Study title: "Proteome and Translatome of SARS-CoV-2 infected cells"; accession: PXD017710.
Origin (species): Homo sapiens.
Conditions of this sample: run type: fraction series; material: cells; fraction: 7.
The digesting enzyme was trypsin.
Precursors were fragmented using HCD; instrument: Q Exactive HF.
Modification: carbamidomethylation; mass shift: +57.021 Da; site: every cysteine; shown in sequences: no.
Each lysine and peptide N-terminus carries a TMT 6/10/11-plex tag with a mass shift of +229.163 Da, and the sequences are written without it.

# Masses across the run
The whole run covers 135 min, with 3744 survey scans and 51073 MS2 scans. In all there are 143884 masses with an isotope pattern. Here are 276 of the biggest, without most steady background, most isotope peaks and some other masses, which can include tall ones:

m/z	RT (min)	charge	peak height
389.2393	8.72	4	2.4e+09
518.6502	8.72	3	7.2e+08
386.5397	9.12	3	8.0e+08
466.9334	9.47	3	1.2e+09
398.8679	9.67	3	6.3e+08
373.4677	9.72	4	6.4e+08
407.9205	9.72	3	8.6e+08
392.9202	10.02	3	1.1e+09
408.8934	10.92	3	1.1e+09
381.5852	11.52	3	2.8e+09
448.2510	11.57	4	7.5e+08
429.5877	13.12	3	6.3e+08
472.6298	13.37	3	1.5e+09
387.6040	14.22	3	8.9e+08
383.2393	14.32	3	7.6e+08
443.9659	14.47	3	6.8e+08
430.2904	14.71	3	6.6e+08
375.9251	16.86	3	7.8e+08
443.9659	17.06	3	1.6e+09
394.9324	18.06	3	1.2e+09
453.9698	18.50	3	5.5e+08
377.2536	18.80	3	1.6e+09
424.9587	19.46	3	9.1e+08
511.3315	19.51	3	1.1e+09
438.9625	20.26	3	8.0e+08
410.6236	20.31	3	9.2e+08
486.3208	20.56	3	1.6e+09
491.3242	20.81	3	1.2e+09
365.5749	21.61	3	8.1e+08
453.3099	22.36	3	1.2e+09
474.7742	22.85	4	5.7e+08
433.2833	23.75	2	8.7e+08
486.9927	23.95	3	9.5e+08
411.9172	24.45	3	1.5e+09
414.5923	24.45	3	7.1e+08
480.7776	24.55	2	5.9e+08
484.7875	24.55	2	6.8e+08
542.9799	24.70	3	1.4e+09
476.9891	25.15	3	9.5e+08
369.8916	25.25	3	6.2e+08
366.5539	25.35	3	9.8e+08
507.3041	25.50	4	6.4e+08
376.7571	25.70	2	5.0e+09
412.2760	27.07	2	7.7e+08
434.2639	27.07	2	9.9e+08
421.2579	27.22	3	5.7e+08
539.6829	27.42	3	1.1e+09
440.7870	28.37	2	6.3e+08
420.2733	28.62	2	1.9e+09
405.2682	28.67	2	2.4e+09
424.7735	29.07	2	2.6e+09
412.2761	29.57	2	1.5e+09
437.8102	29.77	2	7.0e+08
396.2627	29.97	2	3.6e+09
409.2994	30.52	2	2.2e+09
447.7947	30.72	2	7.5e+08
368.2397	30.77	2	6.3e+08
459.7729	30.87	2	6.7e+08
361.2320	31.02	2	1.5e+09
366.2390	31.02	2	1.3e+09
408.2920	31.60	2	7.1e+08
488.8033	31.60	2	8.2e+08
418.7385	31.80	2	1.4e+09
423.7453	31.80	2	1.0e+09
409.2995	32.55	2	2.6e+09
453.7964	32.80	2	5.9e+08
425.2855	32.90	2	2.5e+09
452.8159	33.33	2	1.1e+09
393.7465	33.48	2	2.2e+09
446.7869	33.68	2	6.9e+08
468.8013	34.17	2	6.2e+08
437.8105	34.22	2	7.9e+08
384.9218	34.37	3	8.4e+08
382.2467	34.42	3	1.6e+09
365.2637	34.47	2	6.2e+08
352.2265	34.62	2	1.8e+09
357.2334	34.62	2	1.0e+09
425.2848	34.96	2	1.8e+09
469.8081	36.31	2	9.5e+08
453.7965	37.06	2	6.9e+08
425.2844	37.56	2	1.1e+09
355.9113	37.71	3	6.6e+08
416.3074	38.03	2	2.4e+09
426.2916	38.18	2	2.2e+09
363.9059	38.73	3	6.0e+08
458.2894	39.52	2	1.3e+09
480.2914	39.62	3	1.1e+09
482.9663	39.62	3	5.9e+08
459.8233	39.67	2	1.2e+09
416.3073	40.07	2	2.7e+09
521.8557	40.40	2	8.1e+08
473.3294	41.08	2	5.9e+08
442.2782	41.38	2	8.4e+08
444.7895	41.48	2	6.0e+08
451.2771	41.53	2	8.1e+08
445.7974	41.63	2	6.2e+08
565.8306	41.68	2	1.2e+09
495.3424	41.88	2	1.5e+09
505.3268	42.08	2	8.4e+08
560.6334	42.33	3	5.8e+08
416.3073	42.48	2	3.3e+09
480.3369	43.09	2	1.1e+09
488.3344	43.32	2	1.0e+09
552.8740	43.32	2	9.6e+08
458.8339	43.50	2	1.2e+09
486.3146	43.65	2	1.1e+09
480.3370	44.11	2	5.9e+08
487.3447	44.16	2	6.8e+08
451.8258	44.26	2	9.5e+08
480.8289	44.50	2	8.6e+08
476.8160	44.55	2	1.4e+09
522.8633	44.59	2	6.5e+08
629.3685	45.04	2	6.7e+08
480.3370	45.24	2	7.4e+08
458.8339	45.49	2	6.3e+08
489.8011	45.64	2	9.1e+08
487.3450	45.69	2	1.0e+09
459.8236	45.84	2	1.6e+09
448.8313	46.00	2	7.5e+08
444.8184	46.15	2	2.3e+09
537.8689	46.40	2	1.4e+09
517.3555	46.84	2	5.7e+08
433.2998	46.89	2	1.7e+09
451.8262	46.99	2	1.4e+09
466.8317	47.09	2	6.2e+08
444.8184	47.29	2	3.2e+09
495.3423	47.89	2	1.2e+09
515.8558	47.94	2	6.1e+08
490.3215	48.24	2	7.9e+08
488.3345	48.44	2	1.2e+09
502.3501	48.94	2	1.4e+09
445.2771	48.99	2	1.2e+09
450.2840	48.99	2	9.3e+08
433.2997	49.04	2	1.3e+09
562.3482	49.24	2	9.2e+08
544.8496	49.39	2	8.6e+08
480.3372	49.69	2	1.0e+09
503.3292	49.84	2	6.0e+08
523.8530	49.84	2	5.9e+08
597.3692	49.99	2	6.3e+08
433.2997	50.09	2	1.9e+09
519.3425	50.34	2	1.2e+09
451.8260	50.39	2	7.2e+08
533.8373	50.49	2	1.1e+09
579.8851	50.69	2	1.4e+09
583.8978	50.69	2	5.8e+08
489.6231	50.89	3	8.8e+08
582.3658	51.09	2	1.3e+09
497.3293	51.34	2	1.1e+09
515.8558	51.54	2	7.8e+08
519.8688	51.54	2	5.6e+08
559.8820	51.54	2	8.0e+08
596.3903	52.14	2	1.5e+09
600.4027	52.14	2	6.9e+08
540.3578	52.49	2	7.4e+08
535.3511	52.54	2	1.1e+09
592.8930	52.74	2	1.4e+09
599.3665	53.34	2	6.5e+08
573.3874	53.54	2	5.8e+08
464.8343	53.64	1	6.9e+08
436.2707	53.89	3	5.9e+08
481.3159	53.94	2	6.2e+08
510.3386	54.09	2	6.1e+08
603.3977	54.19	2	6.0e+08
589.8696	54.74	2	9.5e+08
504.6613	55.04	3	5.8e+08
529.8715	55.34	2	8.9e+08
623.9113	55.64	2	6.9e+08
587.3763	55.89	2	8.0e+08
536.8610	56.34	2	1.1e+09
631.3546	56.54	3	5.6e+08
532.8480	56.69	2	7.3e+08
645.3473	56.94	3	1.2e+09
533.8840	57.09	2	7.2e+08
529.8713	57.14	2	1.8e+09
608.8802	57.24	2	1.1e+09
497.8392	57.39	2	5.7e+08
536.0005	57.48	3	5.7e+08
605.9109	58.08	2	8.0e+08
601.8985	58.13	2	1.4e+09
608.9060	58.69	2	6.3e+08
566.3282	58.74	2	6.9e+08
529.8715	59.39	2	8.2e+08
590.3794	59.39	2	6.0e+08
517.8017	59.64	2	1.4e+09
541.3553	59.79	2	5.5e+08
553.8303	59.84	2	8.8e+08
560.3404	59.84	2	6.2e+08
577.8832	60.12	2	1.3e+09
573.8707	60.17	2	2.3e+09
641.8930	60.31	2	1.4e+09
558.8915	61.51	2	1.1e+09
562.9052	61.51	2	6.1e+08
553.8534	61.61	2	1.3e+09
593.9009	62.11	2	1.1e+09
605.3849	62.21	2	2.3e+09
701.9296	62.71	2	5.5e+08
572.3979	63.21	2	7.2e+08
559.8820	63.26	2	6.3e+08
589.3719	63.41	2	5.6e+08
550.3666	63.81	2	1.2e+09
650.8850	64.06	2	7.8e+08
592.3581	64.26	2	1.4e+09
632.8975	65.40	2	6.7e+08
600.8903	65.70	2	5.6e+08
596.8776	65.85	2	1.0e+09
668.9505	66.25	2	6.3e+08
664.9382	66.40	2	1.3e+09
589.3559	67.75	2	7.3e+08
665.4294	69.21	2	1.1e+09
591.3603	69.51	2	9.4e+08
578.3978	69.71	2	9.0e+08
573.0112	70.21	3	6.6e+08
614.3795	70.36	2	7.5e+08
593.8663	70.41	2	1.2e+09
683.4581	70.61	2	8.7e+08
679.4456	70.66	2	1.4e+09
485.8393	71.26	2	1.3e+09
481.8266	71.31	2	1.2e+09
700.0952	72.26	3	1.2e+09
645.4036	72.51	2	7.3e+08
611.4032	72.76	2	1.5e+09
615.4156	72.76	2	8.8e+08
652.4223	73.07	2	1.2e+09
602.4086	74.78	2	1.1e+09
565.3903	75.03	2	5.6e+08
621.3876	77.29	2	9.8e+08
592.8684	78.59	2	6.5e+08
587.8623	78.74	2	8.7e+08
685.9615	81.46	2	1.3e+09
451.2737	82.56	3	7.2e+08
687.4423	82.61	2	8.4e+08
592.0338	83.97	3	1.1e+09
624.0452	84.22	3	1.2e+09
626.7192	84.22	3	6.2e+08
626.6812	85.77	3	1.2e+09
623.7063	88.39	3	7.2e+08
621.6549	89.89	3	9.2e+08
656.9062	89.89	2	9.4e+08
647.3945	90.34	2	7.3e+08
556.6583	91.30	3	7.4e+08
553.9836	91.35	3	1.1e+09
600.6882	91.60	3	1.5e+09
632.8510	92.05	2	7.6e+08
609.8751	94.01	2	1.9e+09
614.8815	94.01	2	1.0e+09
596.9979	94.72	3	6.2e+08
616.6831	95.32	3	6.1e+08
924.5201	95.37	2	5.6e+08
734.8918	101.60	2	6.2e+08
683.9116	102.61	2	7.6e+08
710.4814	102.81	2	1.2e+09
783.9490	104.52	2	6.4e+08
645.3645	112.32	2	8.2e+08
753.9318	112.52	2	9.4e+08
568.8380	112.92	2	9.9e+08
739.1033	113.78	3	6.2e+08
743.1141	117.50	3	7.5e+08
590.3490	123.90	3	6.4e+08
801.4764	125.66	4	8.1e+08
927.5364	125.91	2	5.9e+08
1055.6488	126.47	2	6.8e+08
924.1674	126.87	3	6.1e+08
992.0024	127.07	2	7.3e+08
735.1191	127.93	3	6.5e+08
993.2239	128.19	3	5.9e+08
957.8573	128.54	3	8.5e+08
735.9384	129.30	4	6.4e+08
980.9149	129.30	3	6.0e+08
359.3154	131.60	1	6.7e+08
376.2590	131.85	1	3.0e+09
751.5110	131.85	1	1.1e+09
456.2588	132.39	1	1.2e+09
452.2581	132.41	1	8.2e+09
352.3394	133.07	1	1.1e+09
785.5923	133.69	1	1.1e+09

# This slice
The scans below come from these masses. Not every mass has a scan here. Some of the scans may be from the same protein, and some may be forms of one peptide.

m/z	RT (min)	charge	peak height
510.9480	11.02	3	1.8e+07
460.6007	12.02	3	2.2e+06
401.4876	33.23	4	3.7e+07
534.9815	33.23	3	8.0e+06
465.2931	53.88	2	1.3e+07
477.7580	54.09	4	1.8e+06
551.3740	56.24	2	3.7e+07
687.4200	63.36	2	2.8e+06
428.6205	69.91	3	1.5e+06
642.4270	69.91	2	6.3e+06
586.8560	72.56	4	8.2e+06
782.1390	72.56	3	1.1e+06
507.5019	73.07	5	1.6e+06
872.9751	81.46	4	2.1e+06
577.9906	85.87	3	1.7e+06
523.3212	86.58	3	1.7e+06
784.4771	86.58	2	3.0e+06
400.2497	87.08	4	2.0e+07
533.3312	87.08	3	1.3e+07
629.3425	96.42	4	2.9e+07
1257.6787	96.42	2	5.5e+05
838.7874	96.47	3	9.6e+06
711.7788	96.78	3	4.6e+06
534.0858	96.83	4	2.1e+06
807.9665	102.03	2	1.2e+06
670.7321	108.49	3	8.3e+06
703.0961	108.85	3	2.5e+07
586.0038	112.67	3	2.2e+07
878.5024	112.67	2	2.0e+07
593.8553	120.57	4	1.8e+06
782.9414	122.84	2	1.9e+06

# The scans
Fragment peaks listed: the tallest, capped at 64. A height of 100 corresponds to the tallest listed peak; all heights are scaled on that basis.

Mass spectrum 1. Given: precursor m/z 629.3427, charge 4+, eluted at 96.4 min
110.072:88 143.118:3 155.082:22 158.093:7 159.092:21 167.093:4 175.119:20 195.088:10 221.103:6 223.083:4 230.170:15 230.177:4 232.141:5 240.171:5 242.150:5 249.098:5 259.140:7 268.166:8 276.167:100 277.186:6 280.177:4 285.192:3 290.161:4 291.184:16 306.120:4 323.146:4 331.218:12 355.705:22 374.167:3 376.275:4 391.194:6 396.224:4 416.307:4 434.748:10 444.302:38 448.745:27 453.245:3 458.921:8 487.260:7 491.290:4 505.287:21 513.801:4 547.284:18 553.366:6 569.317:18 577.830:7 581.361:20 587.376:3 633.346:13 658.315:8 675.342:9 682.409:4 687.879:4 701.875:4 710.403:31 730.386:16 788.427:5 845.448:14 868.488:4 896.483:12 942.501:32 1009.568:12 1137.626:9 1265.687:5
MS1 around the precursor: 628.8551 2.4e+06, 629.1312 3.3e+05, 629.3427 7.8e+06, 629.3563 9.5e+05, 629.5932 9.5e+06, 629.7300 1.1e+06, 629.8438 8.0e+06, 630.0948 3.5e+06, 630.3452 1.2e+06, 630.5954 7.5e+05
Best match: TLHEWLQQHGIPGLQGVDTR
Probability correct: 99%
Matched peaks:
175.119  y1
276.167  y2
391.194  y3
547.284  y5
675.342  y6
788.427  y7
845.448  y8
942.501  y9
331.218  b1
444.302  b2
581.361  b3
291.184  b3^2
710.403  b4
355.705  b4^2
896.483  b5
448.745  b5^2
1009.568  b6
505.287  b6^2
1137.626  b7
569.317  b7^2
1265.687  b8
633.346  b8^2
701.875  b9^2
730.386  b10^2
487.260  b10^3
158.093  y1-NH3
259.140  y2-NH3
374.167  y3-NH3
658.315  y6-NH3
416.307  a2
553.366  a3
682.409  a4
868.488  a5
155.082  int(PG)
167.093  int(HG-CO)
195.088  int(HG)
242.150  int(LQ)
268.166  int(GIP)
323.146  int(QHG)
396.224  int(PGLQ)
453.245  int(PGLQG)
110.072  H immonium
159.092  W immonium
230.170  whole tag

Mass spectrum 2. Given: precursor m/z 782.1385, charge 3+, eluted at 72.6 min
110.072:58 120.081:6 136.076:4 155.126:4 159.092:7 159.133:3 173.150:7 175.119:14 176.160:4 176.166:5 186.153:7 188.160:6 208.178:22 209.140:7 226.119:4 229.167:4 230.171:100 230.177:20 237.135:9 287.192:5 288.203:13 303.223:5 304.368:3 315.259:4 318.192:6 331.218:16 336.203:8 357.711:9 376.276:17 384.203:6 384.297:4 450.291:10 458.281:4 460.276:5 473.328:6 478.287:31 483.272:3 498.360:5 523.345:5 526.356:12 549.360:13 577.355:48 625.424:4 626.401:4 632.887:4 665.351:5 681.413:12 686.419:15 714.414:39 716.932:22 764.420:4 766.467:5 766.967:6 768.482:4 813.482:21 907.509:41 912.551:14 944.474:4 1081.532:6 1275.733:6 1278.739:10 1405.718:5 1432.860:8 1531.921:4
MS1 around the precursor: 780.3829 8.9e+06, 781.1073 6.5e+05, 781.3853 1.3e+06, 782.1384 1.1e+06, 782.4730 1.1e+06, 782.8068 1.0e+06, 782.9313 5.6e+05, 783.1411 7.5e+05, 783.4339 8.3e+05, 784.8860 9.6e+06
Best match: TFVHVVPAKPEGTFK
Probability correct: 99%
Matched peaks:
376.276  y1
523.345  y2
681.413  y4
907.509  y6
632.887  y7^2
1432.860  y9
716.932  y9^2
1531.921  y10
766.467  y10^2
331.218  b1
478.287  b2
577.355  b3
714.414  b4
357.711  b4^2
813.482  b5
912.551  b6
460.276  b2-H2O
303.223  a1
450.291  a2
549.360  a3
686.419  a4
209.140  int(VH-CO)
237.135  int(VH)
336.203  int(VHV)
384.203  int(FVH)
483.272  int(FVHV)
526.356  int(PAK)
625.424  int(VPAK)
110.072  H immonium
120.081  F immonium
230.171  whole tag
766.967  y10^2 M+1

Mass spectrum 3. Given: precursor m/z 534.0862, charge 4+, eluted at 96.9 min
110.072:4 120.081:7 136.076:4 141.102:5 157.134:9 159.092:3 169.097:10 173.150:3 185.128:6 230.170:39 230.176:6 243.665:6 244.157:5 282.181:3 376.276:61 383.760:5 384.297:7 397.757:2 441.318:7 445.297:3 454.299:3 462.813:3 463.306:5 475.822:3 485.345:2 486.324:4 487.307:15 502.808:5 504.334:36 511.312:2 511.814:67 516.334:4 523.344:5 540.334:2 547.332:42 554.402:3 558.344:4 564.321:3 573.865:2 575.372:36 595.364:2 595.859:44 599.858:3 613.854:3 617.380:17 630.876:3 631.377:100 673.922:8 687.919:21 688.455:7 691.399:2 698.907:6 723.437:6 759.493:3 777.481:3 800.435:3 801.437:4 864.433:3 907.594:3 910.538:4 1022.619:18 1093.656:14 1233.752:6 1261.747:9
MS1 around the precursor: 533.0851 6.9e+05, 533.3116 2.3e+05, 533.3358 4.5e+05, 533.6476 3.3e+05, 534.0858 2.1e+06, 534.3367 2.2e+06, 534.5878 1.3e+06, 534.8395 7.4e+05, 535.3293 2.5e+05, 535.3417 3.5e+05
Best match: TRPPIIDAPALALAQK
Probability correct: 99%
Matched peaks:
376.276  y1
504.334  y2
575.372  y3
688.455  y4
759.493  y5
397.757  b5^2
907.594  b6
454.299  b6^2
1022.619  b7
511.814  b7^2
1093.656  b8
547.332  b8^2
595.859  b9^2
1261.747  b10
631.377  b10^2
687.919  b11^2
723.437  b12^2
486.324  y2-H2O
487.307  y2-NH3
244.157  y2-NH3^2
558.344  y3-NH3
777.481  b5-NH3
445.297  b6-H2O^2
502.808  b7-H2O^2
1233.752  a10
141.102  int(AP-CO)
157.134  int(AL-CO)
169.097  int(AP)
185.128  int(AL)
282.181  int(PAL)
230.170  whole tag

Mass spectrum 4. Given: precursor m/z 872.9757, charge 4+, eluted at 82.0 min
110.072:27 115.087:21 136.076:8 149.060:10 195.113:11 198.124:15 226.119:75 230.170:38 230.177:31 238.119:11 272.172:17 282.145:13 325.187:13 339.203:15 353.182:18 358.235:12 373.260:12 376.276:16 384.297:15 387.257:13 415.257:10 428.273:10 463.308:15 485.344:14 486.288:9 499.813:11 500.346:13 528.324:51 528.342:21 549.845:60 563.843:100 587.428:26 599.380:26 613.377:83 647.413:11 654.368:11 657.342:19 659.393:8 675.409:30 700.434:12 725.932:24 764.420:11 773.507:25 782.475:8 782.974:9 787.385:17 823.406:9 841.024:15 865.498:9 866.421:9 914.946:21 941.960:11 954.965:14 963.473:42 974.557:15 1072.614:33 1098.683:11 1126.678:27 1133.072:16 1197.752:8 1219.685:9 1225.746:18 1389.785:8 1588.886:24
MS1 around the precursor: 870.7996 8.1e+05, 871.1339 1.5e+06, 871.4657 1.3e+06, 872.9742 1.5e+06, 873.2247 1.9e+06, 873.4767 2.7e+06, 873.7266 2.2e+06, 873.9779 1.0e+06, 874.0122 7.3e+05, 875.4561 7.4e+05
Best match: KWPQGAVPQLPPSAPATSEMTTTPERPR
Probability correct: 99%
Matched peaks:
272.172  y2
428.273  y3
654.368  y5
787.385  y14^2
866.421  y16^2
914.946  y17^2
963.473  y18^2
587.428  b1
773.507  b2
387.257  b2^2
499.813  b4^2
528.324  b5^2
1126.678  b6
563.843  b6^2
1225.746  b7
613.377  b7^2
725.932  b9^2
782.475  b10^2
954.965  y18-NH3^2
1098.683  a6
1197.752  a7
282.145  int(PPS)
325.187  int(VPQ)
339.203  int(PQL)
353.182  int(PPSA)
230.170  whole tag
782.974  b10^2 M+1

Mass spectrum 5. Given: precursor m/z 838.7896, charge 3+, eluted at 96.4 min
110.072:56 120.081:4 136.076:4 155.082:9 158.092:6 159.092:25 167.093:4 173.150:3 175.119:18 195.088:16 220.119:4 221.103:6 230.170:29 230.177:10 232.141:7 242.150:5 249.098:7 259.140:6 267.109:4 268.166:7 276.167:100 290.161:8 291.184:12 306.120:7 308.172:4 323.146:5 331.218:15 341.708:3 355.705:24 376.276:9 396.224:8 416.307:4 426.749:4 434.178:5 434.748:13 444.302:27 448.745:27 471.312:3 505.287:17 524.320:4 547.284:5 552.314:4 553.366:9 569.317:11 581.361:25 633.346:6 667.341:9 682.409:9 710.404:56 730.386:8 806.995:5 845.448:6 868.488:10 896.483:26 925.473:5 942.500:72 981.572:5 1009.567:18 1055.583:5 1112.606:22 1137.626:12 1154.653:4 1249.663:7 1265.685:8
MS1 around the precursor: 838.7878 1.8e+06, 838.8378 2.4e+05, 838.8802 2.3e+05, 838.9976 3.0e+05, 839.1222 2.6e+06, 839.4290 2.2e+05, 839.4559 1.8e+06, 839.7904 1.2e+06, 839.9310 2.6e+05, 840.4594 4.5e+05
The same neutral mass as scan 1, at another charge and at about the same time. The peaks in common include that scan's b8, b8^2, b10^2, y1, y2, y5, y8 and y9.
Best match: TLHEWLQQHGIPGLQGVDTR
Probability correct: 99%
Matched peaks:
175.119  y1
276.167  y2
547.284  y5
845.448  y8
942.500  y9
1055.583  y10
1112.606  y11
1249.663  y12
331.218  b1
444.302  b2
581.361  b3
291.184  b3^2
710.404  b4
355.705  b4^2
896.483  b5
448.745  b5^2
1009.567  b6
505.287  b6^2
1137.626  b7
569.317  b7^2
1265.685  b8
633.346  b8^2
730.386  b10^2
158.092  y1-NH3
259.140  y2-NH3
925.473  y9-NH3
416.307  a2
553.366  a3
682.409  a4
868.488  a5
981.572  a6
155.082  int(PG)
167.093  int(HG-CO)
195.088  int(HG)
242.150  int(LQ)
249.098  int(HE-H2O)
267.109  int(HE)
268.166  int(GIP)
308.172  int(HGI)
323.146  int(QHG)
396.224  int(PGLQ)
552.314  int(PGLQGV)
110.072  H immonium
159.092  W immonium
230.170  whole tag

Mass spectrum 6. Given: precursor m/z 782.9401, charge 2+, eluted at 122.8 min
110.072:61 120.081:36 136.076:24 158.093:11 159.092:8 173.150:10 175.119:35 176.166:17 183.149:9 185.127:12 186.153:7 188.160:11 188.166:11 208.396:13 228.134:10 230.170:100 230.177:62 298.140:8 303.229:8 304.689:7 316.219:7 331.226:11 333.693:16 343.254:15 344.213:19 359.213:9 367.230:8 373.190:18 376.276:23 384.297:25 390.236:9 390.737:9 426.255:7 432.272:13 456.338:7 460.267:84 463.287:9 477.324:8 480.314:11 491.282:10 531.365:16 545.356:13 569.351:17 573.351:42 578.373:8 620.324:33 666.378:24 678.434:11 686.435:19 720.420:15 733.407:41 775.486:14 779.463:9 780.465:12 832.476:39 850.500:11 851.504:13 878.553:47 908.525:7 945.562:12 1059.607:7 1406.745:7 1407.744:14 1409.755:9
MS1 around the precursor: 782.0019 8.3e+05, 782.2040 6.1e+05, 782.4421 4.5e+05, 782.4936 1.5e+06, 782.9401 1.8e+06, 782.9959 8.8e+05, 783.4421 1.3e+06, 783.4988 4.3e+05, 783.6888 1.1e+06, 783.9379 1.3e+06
Best match: NFELVINLSMR
Probability correct: 99%
Matched peaks:
175.119  y1
344.213  b1
491.282  b2
620.324  b3
733.407  b4
832.476  b5
945.562  b6
1059.607  b7
158.093  y1-NH3
316.219  a1
463.287  a2
120.081  F immonium
230.170  whole tag

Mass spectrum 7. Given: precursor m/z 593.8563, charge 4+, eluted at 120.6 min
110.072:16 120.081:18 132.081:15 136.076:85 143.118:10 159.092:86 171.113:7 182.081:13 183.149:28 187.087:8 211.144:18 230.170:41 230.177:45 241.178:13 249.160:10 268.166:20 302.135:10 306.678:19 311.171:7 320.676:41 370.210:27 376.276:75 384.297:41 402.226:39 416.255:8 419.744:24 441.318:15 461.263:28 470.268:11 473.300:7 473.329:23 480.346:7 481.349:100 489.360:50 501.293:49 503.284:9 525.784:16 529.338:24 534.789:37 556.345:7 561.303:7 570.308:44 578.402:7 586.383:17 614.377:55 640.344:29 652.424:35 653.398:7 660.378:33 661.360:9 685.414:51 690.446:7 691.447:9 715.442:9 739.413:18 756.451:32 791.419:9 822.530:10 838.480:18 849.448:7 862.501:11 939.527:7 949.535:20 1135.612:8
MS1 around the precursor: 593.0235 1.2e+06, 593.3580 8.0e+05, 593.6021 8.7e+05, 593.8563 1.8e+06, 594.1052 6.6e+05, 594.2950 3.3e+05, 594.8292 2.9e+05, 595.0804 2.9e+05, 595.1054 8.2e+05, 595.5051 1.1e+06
Best match: CLHVVTEAVTPLGIYLK via the M+1 peak
Probability correct: 90%
Matched peaks:
376.276  y1
489.360  y2
652.424  y3
822.530  y5
503.284  b2
640.344  b3
320.676  b3^2
739.413  b4
370.210  b4^2
838.480  b5
419.744  b5^2
939.527  b6
470.268  b6^2
534.789  b7^2
570.308  b8^2
461.263  b6-H2O^2
525.784  b7-H2O^2
561.303  b8-H2O^2
661.360  b10-H2O^2
268.166  int(PLG)
302.135  int(TEA)
110.072  H immonium
136.076  Y immonium
230.170  whole tag

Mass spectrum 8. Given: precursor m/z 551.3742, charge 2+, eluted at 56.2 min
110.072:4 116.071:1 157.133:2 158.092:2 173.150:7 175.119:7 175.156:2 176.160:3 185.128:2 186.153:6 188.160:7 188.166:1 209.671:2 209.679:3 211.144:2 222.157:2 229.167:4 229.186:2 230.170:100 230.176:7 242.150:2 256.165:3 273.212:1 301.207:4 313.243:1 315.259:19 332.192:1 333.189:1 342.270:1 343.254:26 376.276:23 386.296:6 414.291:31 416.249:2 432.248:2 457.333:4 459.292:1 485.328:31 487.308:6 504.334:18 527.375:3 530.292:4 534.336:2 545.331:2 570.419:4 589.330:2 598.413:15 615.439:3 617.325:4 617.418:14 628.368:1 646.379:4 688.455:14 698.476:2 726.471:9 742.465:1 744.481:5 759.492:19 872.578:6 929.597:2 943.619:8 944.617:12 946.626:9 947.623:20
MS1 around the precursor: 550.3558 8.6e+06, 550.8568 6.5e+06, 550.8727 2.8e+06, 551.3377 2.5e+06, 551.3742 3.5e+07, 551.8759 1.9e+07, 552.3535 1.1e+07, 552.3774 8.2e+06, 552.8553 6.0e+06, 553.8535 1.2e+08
Best match: ALAIGAK
Probability correct: 40%
Matched peaks:
376.276  y1
504.334  y3
617.418  y4
688.455  y5
301.207  b1
414.291  b2
485.328  b3
598.413  b4
726.471  b6
487.308  y3-NH3
273.212  a1
386.296  a2
457.333  a3
570.419  a4
698.476  a6
242.150  int(AIG)
230.170  whole tag

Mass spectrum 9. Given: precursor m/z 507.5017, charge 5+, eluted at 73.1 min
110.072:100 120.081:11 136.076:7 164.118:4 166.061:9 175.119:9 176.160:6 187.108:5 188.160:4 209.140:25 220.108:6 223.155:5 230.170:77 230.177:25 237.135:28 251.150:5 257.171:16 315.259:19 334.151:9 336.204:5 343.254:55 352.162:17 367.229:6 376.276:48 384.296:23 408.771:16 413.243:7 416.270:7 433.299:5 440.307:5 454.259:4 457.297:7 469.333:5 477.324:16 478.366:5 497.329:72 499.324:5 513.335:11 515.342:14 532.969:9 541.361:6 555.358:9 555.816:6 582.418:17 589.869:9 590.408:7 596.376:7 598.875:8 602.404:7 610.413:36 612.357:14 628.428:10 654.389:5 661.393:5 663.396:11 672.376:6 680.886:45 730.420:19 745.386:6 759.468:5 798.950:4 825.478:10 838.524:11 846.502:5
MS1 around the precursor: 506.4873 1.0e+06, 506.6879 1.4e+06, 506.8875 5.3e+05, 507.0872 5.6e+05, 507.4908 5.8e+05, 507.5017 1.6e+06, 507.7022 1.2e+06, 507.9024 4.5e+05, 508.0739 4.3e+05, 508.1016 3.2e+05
Best match: LPGLIDVHVHLREPGGTHK
Probability correct: 99%
Matched peaks:
376.276  y1
513.335  y2
257.171  y2^2
336.204  y4^2
825.478  y6
413.243  y6^2
555.816  y8^2
612.357  y9^2
680.886  y10^2
454.259  y10^3
730.420  y11^2
798.950  y12^2
532.969  y12^3
343.254  b1
440.307  b2
497.329  b3
610.413  b4
838.524  b6
596.376  y3-H2O
672.376  y10-NH3^2
846.502  b13-NH3^2
315.259  a1
469.333  a3
582.418  a4
209.140  int(VH-CO)
223.155  int(HL-CO)
237.135  int(VH)
251.150  int(HL)
352.162  int(DVH)
110.072  H immonium
230.170  whole tag

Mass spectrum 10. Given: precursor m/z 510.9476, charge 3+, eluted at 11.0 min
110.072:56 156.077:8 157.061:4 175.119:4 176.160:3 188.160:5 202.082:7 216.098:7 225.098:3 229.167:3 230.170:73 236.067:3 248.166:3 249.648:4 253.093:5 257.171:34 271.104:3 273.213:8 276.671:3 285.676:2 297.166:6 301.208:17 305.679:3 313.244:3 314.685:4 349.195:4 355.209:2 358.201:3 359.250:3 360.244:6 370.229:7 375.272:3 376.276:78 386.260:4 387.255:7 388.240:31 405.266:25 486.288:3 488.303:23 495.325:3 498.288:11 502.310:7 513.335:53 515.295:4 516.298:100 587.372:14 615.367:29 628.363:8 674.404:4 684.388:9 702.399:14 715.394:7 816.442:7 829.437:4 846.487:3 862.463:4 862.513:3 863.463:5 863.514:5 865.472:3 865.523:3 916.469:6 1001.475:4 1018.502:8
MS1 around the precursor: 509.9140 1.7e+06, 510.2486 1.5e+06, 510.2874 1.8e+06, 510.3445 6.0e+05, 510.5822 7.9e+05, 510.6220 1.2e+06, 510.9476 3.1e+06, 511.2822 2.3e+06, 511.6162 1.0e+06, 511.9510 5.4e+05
Best match: ASQVSNSDHK
Probability correct: 99%
Matched peaks:
376.276  y1
513.335  y2
257.171  y2^2
628.363  y3
314.685  y3^2
715.394  y4
358.201  y4^2
829.437  y5
916.469  y6
301.208  b1
388.240  b2
516.298  b3
615.367  b4
702.399  b5
816.442  b6
1018.502  b8
359.250  y1-NH3
495.325  y2-H2O
305.679  y3-H2O^2
349.195  y4-H2O^2
370.229  b2-H2O
498.288  b3-H2O
684.388  b5-H2O
1001.475  b8-NH3
273.213  a1
360.244  a2
488.303  a3
587.372  a4
674.404  a5
202.082  int(SN)
216.098  int(SQ)
225.098  int(DH-CO)
253.093  int(DH)
110.072  H immonium
230.170  whole tag

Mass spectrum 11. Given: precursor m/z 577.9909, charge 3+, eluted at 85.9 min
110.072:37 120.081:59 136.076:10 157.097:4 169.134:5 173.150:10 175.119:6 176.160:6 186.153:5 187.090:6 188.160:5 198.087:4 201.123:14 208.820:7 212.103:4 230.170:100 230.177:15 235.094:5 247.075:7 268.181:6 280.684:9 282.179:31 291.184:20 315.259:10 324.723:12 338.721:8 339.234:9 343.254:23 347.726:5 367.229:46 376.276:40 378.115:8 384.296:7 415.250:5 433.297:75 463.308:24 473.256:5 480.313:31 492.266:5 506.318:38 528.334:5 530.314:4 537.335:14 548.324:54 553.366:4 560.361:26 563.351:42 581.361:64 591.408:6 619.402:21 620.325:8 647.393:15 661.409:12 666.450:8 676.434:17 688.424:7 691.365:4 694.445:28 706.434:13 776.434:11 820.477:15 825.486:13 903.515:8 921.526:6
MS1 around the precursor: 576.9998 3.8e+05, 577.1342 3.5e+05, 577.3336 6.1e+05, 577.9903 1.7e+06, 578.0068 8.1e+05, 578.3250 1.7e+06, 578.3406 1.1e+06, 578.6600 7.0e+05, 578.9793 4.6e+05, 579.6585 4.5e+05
Best match: HLTIMMDIDGK
Probability correct: 99%
Matched peaks:
376.276  y1
433.297  y2
548.324  y3
661.409  y4
776.434  y5
367.229  b1
480.313  b2
581.361  b3
291.184  b3^2
694.445  b4
347.726  b4^2
825.486  b5
530.314  y3-H2O
563.351  b3-H2O
282.179  b3-H2O^2
676.434  b4-H2O
338.721  b4-H2O^2
339.234  a1
553.366  a3
666.450  a4
247.075  int(MD)
378.115  int(MMD)
110.072  H immonium
230.170  whole tag

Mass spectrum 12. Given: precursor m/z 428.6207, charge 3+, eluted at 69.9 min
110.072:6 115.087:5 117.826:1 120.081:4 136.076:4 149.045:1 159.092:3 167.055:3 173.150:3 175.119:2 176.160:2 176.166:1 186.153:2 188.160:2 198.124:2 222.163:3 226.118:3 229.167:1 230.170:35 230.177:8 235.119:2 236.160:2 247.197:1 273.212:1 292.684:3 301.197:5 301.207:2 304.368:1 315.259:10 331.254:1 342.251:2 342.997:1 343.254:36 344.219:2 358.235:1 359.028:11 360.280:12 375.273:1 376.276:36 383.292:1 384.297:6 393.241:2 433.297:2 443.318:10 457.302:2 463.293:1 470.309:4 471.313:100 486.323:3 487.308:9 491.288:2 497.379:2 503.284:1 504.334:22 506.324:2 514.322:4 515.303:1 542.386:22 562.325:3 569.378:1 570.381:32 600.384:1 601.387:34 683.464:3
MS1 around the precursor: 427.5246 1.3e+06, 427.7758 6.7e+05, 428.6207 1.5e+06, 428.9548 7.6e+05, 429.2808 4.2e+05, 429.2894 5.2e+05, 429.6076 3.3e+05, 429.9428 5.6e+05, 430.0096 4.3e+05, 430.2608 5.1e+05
Best match: LQVLPQK
Probability correct: 99%
Matched peaks:
376.276  y1
504.334  y2
601.387  y3
301.197  y3^2
343.254  b1
471.313  b2
570.381  b3
683.464  b4
486.323  y2-H2O
487.308  y2-NH3
292.684  y3-NH3^2
315.259  a1
443.318  a2
542.386  a3
198.124  int(PQ-CO)
226.118  int(PQ)
230.170  whole tag

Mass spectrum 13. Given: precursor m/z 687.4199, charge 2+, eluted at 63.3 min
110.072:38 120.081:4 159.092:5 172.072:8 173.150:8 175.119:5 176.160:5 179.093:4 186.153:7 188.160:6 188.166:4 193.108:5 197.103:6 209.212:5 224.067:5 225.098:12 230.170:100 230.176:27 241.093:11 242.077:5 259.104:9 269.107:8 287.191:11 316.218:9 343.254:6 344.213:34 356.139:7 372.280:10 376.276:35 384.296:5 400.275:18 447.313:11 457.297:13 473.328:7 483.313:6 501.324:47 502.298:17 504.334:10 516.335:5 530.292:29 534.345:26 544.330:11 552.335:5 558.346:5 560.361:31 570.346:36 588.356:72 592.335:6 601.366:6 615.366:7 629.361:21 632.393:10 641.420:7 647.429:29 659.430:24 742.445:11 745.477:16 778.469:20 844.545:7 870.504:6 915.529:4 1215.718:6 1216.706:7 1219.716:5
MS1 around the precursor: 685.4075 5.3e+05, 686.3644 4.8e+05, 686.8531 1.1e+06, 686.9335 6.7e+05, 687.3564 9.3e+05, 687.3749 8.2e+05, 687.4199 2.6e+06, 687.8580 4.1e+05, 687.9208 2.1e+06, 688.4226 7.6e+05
Best match: NWVLQQK
Probability correct: 99%
Matched peaks:
376.276  y1
504.334  y2
632.393  y3
745.477  y4
844.545  y5
344.213  b1
530.292  b2
629.361  b3
742.445  b4
870.504  b5
615.366  y3-NH3
316.218  a1
502.298  a2
601.366  a3
159.092  W immonium
230.170  whole tag

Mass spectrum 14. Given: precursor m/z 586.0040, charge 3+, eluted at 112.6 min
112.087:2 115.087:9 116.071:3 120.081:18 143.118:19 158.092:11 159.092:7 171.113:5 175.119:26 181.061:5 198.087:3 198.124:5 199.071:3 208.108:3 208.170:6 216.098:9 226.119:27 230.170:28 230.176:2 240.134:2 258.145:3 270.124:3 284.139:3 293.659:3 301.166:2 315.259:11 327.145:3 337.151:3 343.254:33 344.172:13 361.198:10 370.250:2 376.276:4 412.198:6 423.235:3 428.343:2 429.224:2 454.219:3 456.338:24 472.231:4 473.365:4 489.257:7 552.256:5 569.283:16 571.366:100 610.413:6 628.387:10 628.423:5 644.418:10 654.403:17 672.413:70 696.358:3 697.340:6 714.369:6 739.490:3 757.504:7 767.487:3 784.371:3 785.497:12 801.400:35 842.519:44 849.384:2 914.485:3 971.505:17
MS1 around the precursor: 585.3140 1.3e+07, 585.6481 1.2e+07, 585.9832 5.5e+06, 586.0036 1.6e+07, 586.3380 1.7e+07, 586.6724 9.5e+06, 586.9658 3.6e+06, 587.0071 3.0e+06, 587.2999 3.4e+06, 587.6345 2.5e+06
Best match: LLDTIGISQPQWR
Probability correct: 99%
Matched peaks:
175.119  y1
361.198  y2
489.257  y3
293.659  y4^2
714.369  y5
801.400  y6
914.485  y7
971.505  y8
343.254  b1
456.338  b2
571.366  b3
672.413  b4
785.497  b5
842.519  b6
158.092  y1-NH3
344.172  y2-NH3
472.231  y3-NH3
569.283  y4-NH3
697.340  y5-NH3
784.371  y6-NH3
654.403  b4-H2O
767.487  b5-H2O
315.259  a1
428.343  a2
644.418  a4
757.504  a5
143.118  int(IG-CO)
171.113  int(IG)
198.087  int(SQ-H2O)
198.124  int(QP-CO)
216.098  int(SQ)
226.119  int(QP)
240.134  int(GIS-H2O)
258.145  int(GIS)
412.198  int(PQW)
112.087  R-NH3 immonium
159.092  W immonium
230.170  whole tag

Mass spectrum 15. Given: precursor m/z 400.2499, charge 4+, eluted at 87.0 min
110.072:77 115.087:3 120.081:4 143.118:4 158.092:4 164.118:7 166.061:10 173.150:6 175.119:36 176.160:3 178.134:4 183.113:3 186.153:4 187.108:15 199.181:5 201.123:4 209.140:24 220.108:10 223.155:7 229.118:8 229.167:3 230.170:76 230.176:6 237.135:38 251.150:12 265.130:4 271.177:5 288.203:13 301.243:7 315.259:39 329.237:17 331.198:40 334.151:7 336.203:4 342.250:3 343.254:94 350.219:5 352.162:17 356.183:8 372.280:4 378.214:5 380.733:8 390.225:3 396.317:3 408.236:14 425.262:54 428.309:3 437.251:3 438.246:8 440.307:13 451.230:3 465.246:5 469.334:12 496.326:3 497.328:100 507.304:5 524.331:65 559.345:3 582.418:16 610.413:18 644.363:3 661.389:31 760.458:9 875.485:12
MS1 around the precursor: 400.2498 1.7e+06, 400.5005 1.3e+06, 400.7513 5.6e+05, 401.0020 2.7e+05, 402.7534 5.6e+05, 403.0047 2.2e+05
Against scan 9, the neutral mass is about 935.50 Da lighter. Shared peaks include scan 9's b1, b2, b3 and b4. Shifted by that mass, divided by the ion's charge: that scan's y12^2 to 331.198 (y5^2 here).
Best match: LPGLIDVHVHLR
Probability correct: 99%
Matched peaks:
175.119  y1
288.203  y2
425.262  y3
524.331  y4
661.389  y5
331.198  y5^2
760.458  y6
380.733  y6^2
875.485  y7
438.246  y7^2
343.254  b1
440.307  b2
497.328  b3
610.413  b4
158.092  y1-NH3
271.177  y2-NH3
408.236  y3-NH3
507.304  y4-NH3
644.363  y5-NH3
315.259  a1
469.334  a3
582.418  a4
201.123  int(ID-CO)
209.140  int(VH-CO)
223.155  int(HL-CO)
229.118  int(ID)
237.135  int(VH)
251.150  int(HL)
336.203  int(VHV)
350.219  int(VHL)
352.162  int(DVH)
451.230  int(DVHV)
465.246  int(IDVH)
110.072  H immonium
230.170  whole tag

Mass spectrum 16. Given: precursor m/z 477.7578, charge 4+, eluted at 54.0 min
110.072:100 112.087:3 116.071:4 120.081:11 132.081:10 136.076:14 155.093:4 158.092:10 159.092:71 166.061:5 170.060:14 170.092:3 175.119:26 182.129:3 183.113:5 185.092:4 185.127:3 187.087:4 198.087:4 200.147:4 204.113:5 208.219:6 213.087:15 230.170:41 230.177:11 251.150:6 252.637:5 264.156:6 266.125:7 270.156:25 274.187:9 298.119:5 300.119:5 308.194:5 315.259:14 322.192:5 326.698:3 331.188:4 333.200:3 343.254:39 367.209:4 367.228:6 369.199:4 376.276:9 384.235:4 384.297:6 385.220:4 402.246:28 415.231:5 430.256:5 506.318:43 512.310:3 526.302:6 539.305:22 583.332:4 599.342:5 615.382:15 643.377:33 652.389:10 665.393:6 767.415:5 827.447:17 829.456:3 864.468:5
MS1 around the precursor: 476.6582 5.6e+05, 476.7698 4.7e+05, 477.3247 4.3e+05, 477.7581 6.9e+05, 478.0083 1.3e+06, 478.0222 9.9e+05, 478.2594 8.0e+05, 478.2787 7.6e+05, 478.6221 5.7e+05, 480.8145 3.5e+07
Best match: LYHWQSPDIHQVR
Probability correct: 99%
Matched peaks:
175.119  y1
274.187  y2
402.246  y3
539.305  y4
270.156  y4^2
652.389  y5
326.698  y5^2
767.415  y6
864.468  y7
343.254  b1
506.318  b2
643.377  b3
322.192  b3^2
829.456  b4
415.231  b4^2
158.092  y1-NH3
384.235  y3-H2O
385.220  y3-NH3
315.259  a1
615.382  a3
185.092  int(SP)
213.087  int(PD)
251.150  int(IH)
266.125  int(HQ)
300.119  int(SPD)
110.072  H immonium
112.087  R-NH3 immonium
136.076  Y immonium
159.092  W immonium
230.170  whole tag

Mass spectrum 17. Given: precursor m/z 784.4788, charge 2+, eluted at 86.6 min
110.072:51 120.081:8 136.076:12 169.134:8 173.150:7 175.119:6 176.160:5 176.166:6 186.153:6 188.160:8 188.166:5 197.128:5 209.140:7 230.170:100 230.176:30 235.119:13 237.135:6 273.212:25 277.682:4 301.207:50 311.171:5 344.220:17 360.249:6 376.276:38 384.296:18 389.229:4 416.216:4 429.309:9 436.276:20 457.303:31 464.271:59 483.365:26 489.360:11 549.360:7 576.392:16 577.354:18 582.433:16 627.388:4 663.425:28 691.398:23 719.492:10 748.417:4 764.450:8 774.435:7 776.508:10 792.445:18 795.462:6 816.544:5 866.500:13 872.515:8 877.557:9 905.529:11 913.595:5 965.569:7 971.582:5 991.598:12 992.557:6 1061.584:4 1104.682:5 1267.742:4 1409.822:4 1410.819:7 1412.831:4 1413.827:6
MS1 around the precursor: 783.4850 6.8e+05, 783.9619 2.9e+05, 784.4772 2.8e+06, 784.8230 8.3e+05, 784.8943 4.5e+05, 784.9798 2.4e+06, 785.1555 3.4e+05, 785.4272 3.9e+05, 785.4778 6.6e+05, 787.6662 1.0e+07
Best match: AYINTISSLK
Probability correct: 99%
Matched peaks:
376.276  y1
489.360  y2
576.392  y3
663.425  y4
776.508  y5
877.557  y6
991.598  y7
1104.682  y8
1267.742  y9
301.207  b1
464.271  b2
577.354  b3
691.398  b4
792.445  b5
905.529  b6
992.557  b7
774.435  b5-H2O
1061.584  b8-H2O
273.212  a1
436.276  a2
549.360  a3
764.450  a5
416.216  int(NTIS)
136.076  Y immonium
230.170  whole tag

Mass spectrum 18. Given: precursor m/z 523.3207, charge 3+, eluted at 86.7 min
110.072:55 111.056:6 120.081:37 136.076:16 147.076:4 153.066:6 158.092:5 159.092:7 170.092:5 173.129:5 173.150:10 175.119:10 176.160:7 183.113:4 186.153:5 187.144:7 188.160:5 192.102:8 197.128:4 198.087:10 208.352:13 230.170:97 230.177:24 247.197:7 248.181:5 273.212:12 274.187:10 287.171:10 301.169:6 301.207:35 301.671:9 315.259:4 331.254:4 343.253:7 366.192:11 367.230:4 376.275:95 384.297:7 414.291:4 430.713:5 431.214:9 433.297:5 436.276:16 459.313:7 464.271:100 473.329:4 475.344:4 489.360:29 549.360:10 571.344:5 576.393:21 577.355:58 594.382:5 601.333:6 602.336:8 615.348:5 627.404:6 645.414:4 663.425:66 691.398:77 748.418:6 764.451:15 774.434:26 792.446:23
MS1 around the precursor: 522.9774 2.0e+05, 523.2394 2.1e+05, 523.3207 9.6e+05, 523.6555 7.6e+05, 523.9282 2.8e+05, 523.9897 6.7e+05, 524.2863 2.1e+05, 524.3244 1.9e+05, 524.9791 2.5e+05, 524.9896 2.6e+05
Same neutral mass as scan 17, in a different charge state and at about the same time. Shared peaks include scan 17's b2, b3, b4, b5, y1, y2, y3 and y4.
Best match: AYINTISSLK
Probability correct: 99%
Matched peaks:
376.275  y1
489.360  y2
576.393  y3
663.425  y4
301.207  b1
464.271  b2
577.355  b3
691.398  b4
792.446  b5
645.414  y4-H2O
774.434  b5-H2O
273.212  a1
436.276  a2
549.360  a3
764.451  a5
136.076  Y immonium
230.170  whole tag

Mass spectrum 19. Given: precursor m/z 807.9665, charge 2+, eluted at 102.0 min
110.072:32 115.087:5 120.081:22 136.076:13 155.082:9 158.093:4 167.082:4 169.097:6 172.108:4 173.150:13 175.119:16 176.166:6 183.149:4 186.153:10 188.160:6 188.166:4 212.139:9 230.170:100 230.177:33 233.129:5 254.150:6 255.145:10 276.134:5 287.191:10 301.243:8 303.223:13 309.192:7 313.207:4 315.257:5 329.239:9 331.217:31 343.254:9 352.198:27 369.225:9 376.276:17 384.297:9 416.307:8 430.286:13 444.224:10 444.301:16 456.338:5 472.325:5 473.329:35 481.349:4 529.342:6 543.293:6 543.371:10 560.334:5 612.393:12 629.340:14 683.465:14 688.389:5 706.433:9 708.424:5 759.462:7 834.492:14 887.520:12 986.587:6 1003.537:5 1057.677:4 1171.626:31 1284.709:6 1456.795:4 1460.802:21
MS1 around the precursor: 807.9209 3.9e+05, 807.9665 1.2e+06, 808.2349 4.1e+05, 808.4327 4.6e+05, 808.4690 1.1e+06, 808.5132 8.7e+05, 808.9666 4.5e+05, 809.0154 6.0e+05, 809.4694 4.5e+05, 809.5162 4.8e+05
Best match: TLPAFQVPYPPR
Probability correct: 99%
Matched peaks:
175.119  y1
369.225  y3
629.340  y5
1003.537  y8
1171.626  y10
1284.709  y11
331.217  b1
444.301  b2
612.393  b4
759.462  b5
887.520  b6
986.587  b7
158.093  y1-NH3
255.145  y2-NH3
352.198  y3-NH3
303.223  a1
416.307  a2
444.224  int(PAFQ)
543.293  int(PAFQV)
120.081  F immonium
136.076  Y immonium
230.170  whole tag
Likely interfering peptide: VTIYQVPLPK, charge 2, m/z 808.51; its peaks: y1 376.276, b2 430.286, y2 473.329, b3 543.371, y4 683.465, b4 706.433, b5 834.492

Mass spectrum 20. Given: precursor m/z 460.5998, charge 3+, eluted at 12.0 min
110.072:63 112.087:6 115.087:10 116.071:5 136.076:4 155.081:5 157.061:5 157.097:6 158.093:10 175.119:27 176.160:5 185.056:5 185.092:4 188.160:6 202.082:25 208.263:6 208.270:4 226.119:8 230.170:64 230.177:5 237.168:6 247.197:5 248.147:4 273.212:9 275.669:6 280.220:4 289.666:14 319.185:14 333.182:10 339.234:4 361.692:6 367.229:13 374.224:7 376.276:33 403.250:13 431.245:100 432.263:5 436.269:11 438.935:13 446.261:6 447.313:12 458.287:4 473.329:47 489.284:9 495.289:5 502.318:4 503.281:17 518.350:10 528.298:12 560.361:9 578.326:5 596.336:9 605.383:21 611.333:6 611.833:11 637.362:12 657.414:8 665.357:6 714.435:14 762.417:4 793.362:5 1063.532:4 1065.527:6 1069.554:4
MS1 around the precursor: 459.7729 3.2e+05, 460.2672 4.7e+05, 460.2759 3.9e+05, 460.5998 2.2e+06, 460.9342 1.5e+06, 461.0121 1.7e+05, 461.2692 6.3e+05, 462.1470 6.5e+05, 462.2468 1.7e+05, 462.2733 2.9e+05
Best match: GSGPHGPSPK via the M+1 peak
Probability correct: 99%
Matched peaks:
376.276  y1
473.329  y2
237.168  y2^2
560.361  y3
657.414  y4
714.435  y5
374.224  b2
431.245  b3
528.298  b4
665.357  b5
333.182  b5^2
361.692  b6^2
403.250  a3
637.362  a5
155.081  int(GP)
157.097  int(PS-CO)
185.092  int(PS)
110.072  H immonium
230.170  whole tag

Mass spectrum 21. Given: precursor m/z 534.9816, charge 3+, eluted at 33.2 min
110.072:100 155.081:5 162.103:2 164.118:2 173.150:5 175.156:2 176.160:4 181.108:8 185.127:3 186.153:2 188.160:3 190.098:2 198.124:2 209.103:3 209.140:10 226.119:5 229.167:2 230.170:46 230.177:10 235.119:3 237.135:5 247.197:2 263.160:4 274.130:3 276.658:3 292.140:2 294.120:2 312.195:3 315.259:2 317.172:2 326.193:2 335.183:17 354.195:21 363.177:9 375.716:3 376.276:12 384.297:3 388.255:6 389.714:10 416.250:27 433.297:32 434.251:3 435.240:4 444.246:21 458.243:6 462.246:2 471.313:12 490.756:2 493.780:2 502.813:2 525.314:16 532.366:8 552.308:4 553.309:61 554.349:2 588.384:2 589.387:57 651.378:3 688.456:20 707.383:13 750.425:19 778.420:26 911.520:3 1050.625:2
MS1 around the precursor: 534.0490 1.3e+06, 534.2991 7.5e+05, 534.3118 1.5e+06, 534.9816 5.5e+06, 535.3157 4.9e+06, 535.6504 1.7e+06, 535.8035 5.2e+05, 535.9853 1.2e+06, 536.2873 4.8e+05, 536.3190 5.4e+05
Best match: WHPGAHVGVGK
Probability correct: 99%
Matched peaks:
376.276  y1
433.297  y2
532.366  y3
589.387  y4
688.456  y5
1050.625  y9
416.250  b1
553.309  b2
707.383  b4
354.195  b4^2
778.420  b5
389.714  b5^2
458.243  b6^2
388.255  a1
525.314  a2
750.425  a5
155.081  int(PG)
181.108  int(AH-CO)
209.103  int(AH)
209.140  int(HV-CO)
226.119  int(PGA)
235.119  int(HP)
237.135  int(HV)
292.140  int(HPG)
363.177  int(HPGA)
462.246  int(PGAHV)
110.072  H immonium
230.170  whole tag

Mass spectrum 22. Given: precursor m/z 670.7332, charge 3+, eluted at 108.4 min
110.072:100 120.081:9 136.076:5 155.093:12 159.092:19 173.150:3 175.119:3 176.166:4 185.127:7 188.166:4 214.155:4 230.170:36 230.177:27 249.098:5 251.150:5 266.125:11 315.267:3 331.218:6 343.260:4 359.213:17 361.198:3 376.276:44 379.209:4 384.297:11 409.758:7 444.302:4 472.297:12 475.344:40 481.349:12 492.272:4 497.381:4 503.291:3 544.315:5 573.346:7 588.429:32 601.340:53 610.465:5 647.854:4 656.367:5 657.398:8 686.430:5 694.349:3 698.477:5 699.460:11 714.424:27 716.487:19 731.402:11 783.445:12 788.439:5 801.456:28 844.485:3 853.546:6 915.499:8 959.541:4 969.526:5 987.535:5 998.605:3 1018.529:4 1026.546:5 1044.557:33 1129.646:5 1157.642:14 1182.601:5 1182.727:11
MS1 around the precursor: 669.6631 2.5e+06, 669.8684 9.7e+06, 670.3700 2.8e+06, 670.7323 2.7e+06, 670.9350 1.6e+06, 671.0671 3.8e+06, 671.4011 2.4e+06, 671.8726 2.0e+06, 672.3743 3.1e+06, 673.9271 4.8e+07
Best match: ELEISWGLHQIVK
Probability correct: 99%
Matched peaks:
376.276  y1
475.344  y2
588.429  y3
716.487  y4
853.546  y5
359.213  b1
472.297  b2
601.340  b3
714.424  b4
801.456  b5
987.535  b6
1044.557  b7
1157.642  b8
647.854  b9^2
698.477  y4-H2O
699.460  y4-NH3
783.445  b5-H2O
969.526  b6-H2O
1026.546  b7-H2O
331.218  a1
444.302  a2
573.346  a3
686.430  a4
959.541  a6
1129.646  a8
251.150  int(LH)
266.125  int(HQ)
379.209  int(LHQ)
110.072  H immonium
159.092  W immonium
230.170  whole tag

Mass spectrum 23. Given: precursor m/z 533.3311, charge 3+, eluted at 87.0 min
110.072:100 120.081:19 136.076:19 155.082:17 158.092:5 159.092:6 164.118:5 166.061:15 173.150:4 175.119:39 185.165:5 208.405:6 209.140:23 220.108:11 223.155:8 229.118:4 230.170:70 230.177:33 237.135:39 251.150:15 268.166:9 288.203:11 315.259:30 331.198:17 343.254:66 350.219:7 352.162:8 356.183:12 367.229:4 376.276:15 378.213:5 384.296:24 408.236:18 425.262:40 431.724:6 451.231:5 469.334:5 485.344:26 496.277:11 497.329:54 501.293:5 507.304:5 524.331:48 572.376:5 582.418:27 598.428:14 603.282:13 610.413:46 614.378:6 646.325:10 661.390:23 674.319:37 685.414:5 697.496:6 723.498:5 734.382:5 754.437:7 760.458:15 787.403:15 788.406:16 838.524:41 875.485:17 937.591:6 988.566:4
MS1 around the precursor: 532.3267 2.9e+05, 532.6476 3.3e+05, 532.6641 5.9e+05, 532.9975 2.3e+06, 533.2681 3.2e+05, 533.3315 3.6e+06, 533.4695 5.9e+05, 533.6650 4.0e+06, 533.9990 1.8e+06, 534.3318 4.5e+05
Same neutral mass as scan 15, at another charge and at about the same time. Shared peaks include that scan's y1, y2, y3, y4, y5, y5^2, y6 and y7.
Best match: LPGLIDVHVHLR
Probability correct: 99%
Matched peaks:
175.119  y1
288.203  y2
425.262  y3
524.331  y4
661.390  y5
331.198  y5^2
760.458  y6
875.485  y7
988.566  y8
343.254  b1
497.329  b3
610.413  b4
723.498  b5
838.524  b6
937.591  b7
158.092  y1-NH3
408.236  y3-NH3
507.304  y4-NH3
315.259  a1
469.334  a3
582.418  a4
155.082  int(PG)
209.140  int(VH-CO)
223.155  int(HL-CO)
229.118  int(ID)
237.135  int(VH)
251.150  int(HL)
268.166  int(PGL)
350.219  int(VHL)
352.162  int(DVH)
451.231  int(DVHV)
496.277  int(PGLID)
110.072  H immonium
230.170  whole tag

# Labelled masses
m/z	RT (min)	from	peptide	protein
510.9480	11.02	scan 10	ASQVSNSDHK	SCYL1
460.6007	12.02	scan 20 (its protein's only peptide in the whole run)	GSGPHGPSPK via the M+1 peak	GALNT11 (rests on one peptide)
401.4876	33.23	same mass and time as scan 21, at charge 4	WHPGAHVGVGK	MRPL27
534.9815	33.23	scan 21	WHPGAHVGVGK	MRPL27
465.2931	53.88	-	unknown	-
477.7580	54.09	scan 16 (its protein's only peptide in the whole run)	LYHWQSPDIHQVR	POFUT2 (rests on one peptide)
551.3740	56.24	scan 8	ALAIGAK (only a guess)	CAD (or a close relative), if the peptide is right
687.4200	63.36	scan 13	NWVLQQK	AKAP9
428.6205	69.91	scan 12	LQVLPQK	AKAP9
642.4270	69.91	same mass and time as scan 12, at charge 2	LQVLPQK	AKAP9
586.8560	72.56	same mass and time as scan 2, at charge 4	TFVHVVPAKPEGTFK	MRPL27
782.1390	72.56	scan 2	TFVHVVPAKPEGTFK	MRPL27
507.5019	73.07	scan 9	LPGLIDVHVHLREPGGTHK	CAD
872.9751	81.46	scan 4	KWPQGAVPQLPPSAPATSEMTTTPERPR	CAD
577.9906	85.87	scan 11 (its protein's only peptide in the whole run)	HLTIMMDIDGK	LMAN2L (rests on one peptide)
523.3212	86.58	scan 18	AYINTISSLK	AKAP9
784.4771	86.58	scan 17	AYINTISSLK	AKAP9
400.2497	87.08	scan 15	LPGLIDVHVHLR	CAD
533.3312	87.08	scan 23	LPGLIDVHVHLR	CAD
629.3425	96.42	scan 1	TLHEWLQQHGIPGLQGVDTR	CAD
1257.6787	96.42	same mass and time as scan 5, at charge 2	TLHEWLQQHGIPGLQGVDTR	CAD
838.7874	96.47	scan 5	TLHEWLQQHGIPGLQGVDTR	CAD
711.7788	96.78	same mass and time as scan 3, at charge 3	TRPPIIDAPALALAQK	CAD
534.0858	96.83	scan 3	TRPPIIDAPALALAQK	CAD
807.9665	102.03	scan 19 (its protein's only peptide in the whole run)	TLPAFQVPYPPR	P3H4 (rests on one peptide)
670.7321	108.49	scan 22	ELEISWGLHQIVK	SCYL1
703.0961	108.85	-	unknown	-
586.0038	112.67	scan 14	LLDTIGISQPQWR	CAD
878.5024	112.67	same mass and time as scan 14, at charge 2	LLDTIGISQPQWR	CAD
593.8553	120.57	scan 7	CLHVVTEAVTPLGIYLK via the M+1 peak	SCYL1
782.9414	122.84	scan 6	NFELVINLSMR	CAD

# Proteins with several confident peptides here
- Scans 1, 3, 4, 5, 6, 9, 14, 15 and 23: 7 peptides of Multifunctional protein CAD (CAD, P27708). These scans cover residues 103-122, 1054-1066, 1388-1398, 1464-1482, 1506-1521 and 1811-1838 of its 2225 residues. Scan 8 may belong here too.
- Scans 2 and 21: 2 peptides of Large ribosomal subunit protein bL27m (MRPL27, Q9P0M9). These scans cover residues 75-85 and 129-143 of its 148 residues.
- Scans 7, 10 and 22: 3 peptides of N-terminal kinase-like protein (SCYL1, Q96KG9). These scans cover residues 88-104, 114-126 and 675-684 of its 808 residues.
- Scans 12, 13, 17 and 18: 3 peptides of A-kinase anchor protein 9 (AKAP9, Q99996). These scans cover residues 2986-2995, 3479-3485 and 3526-3532 of its 3907 residues.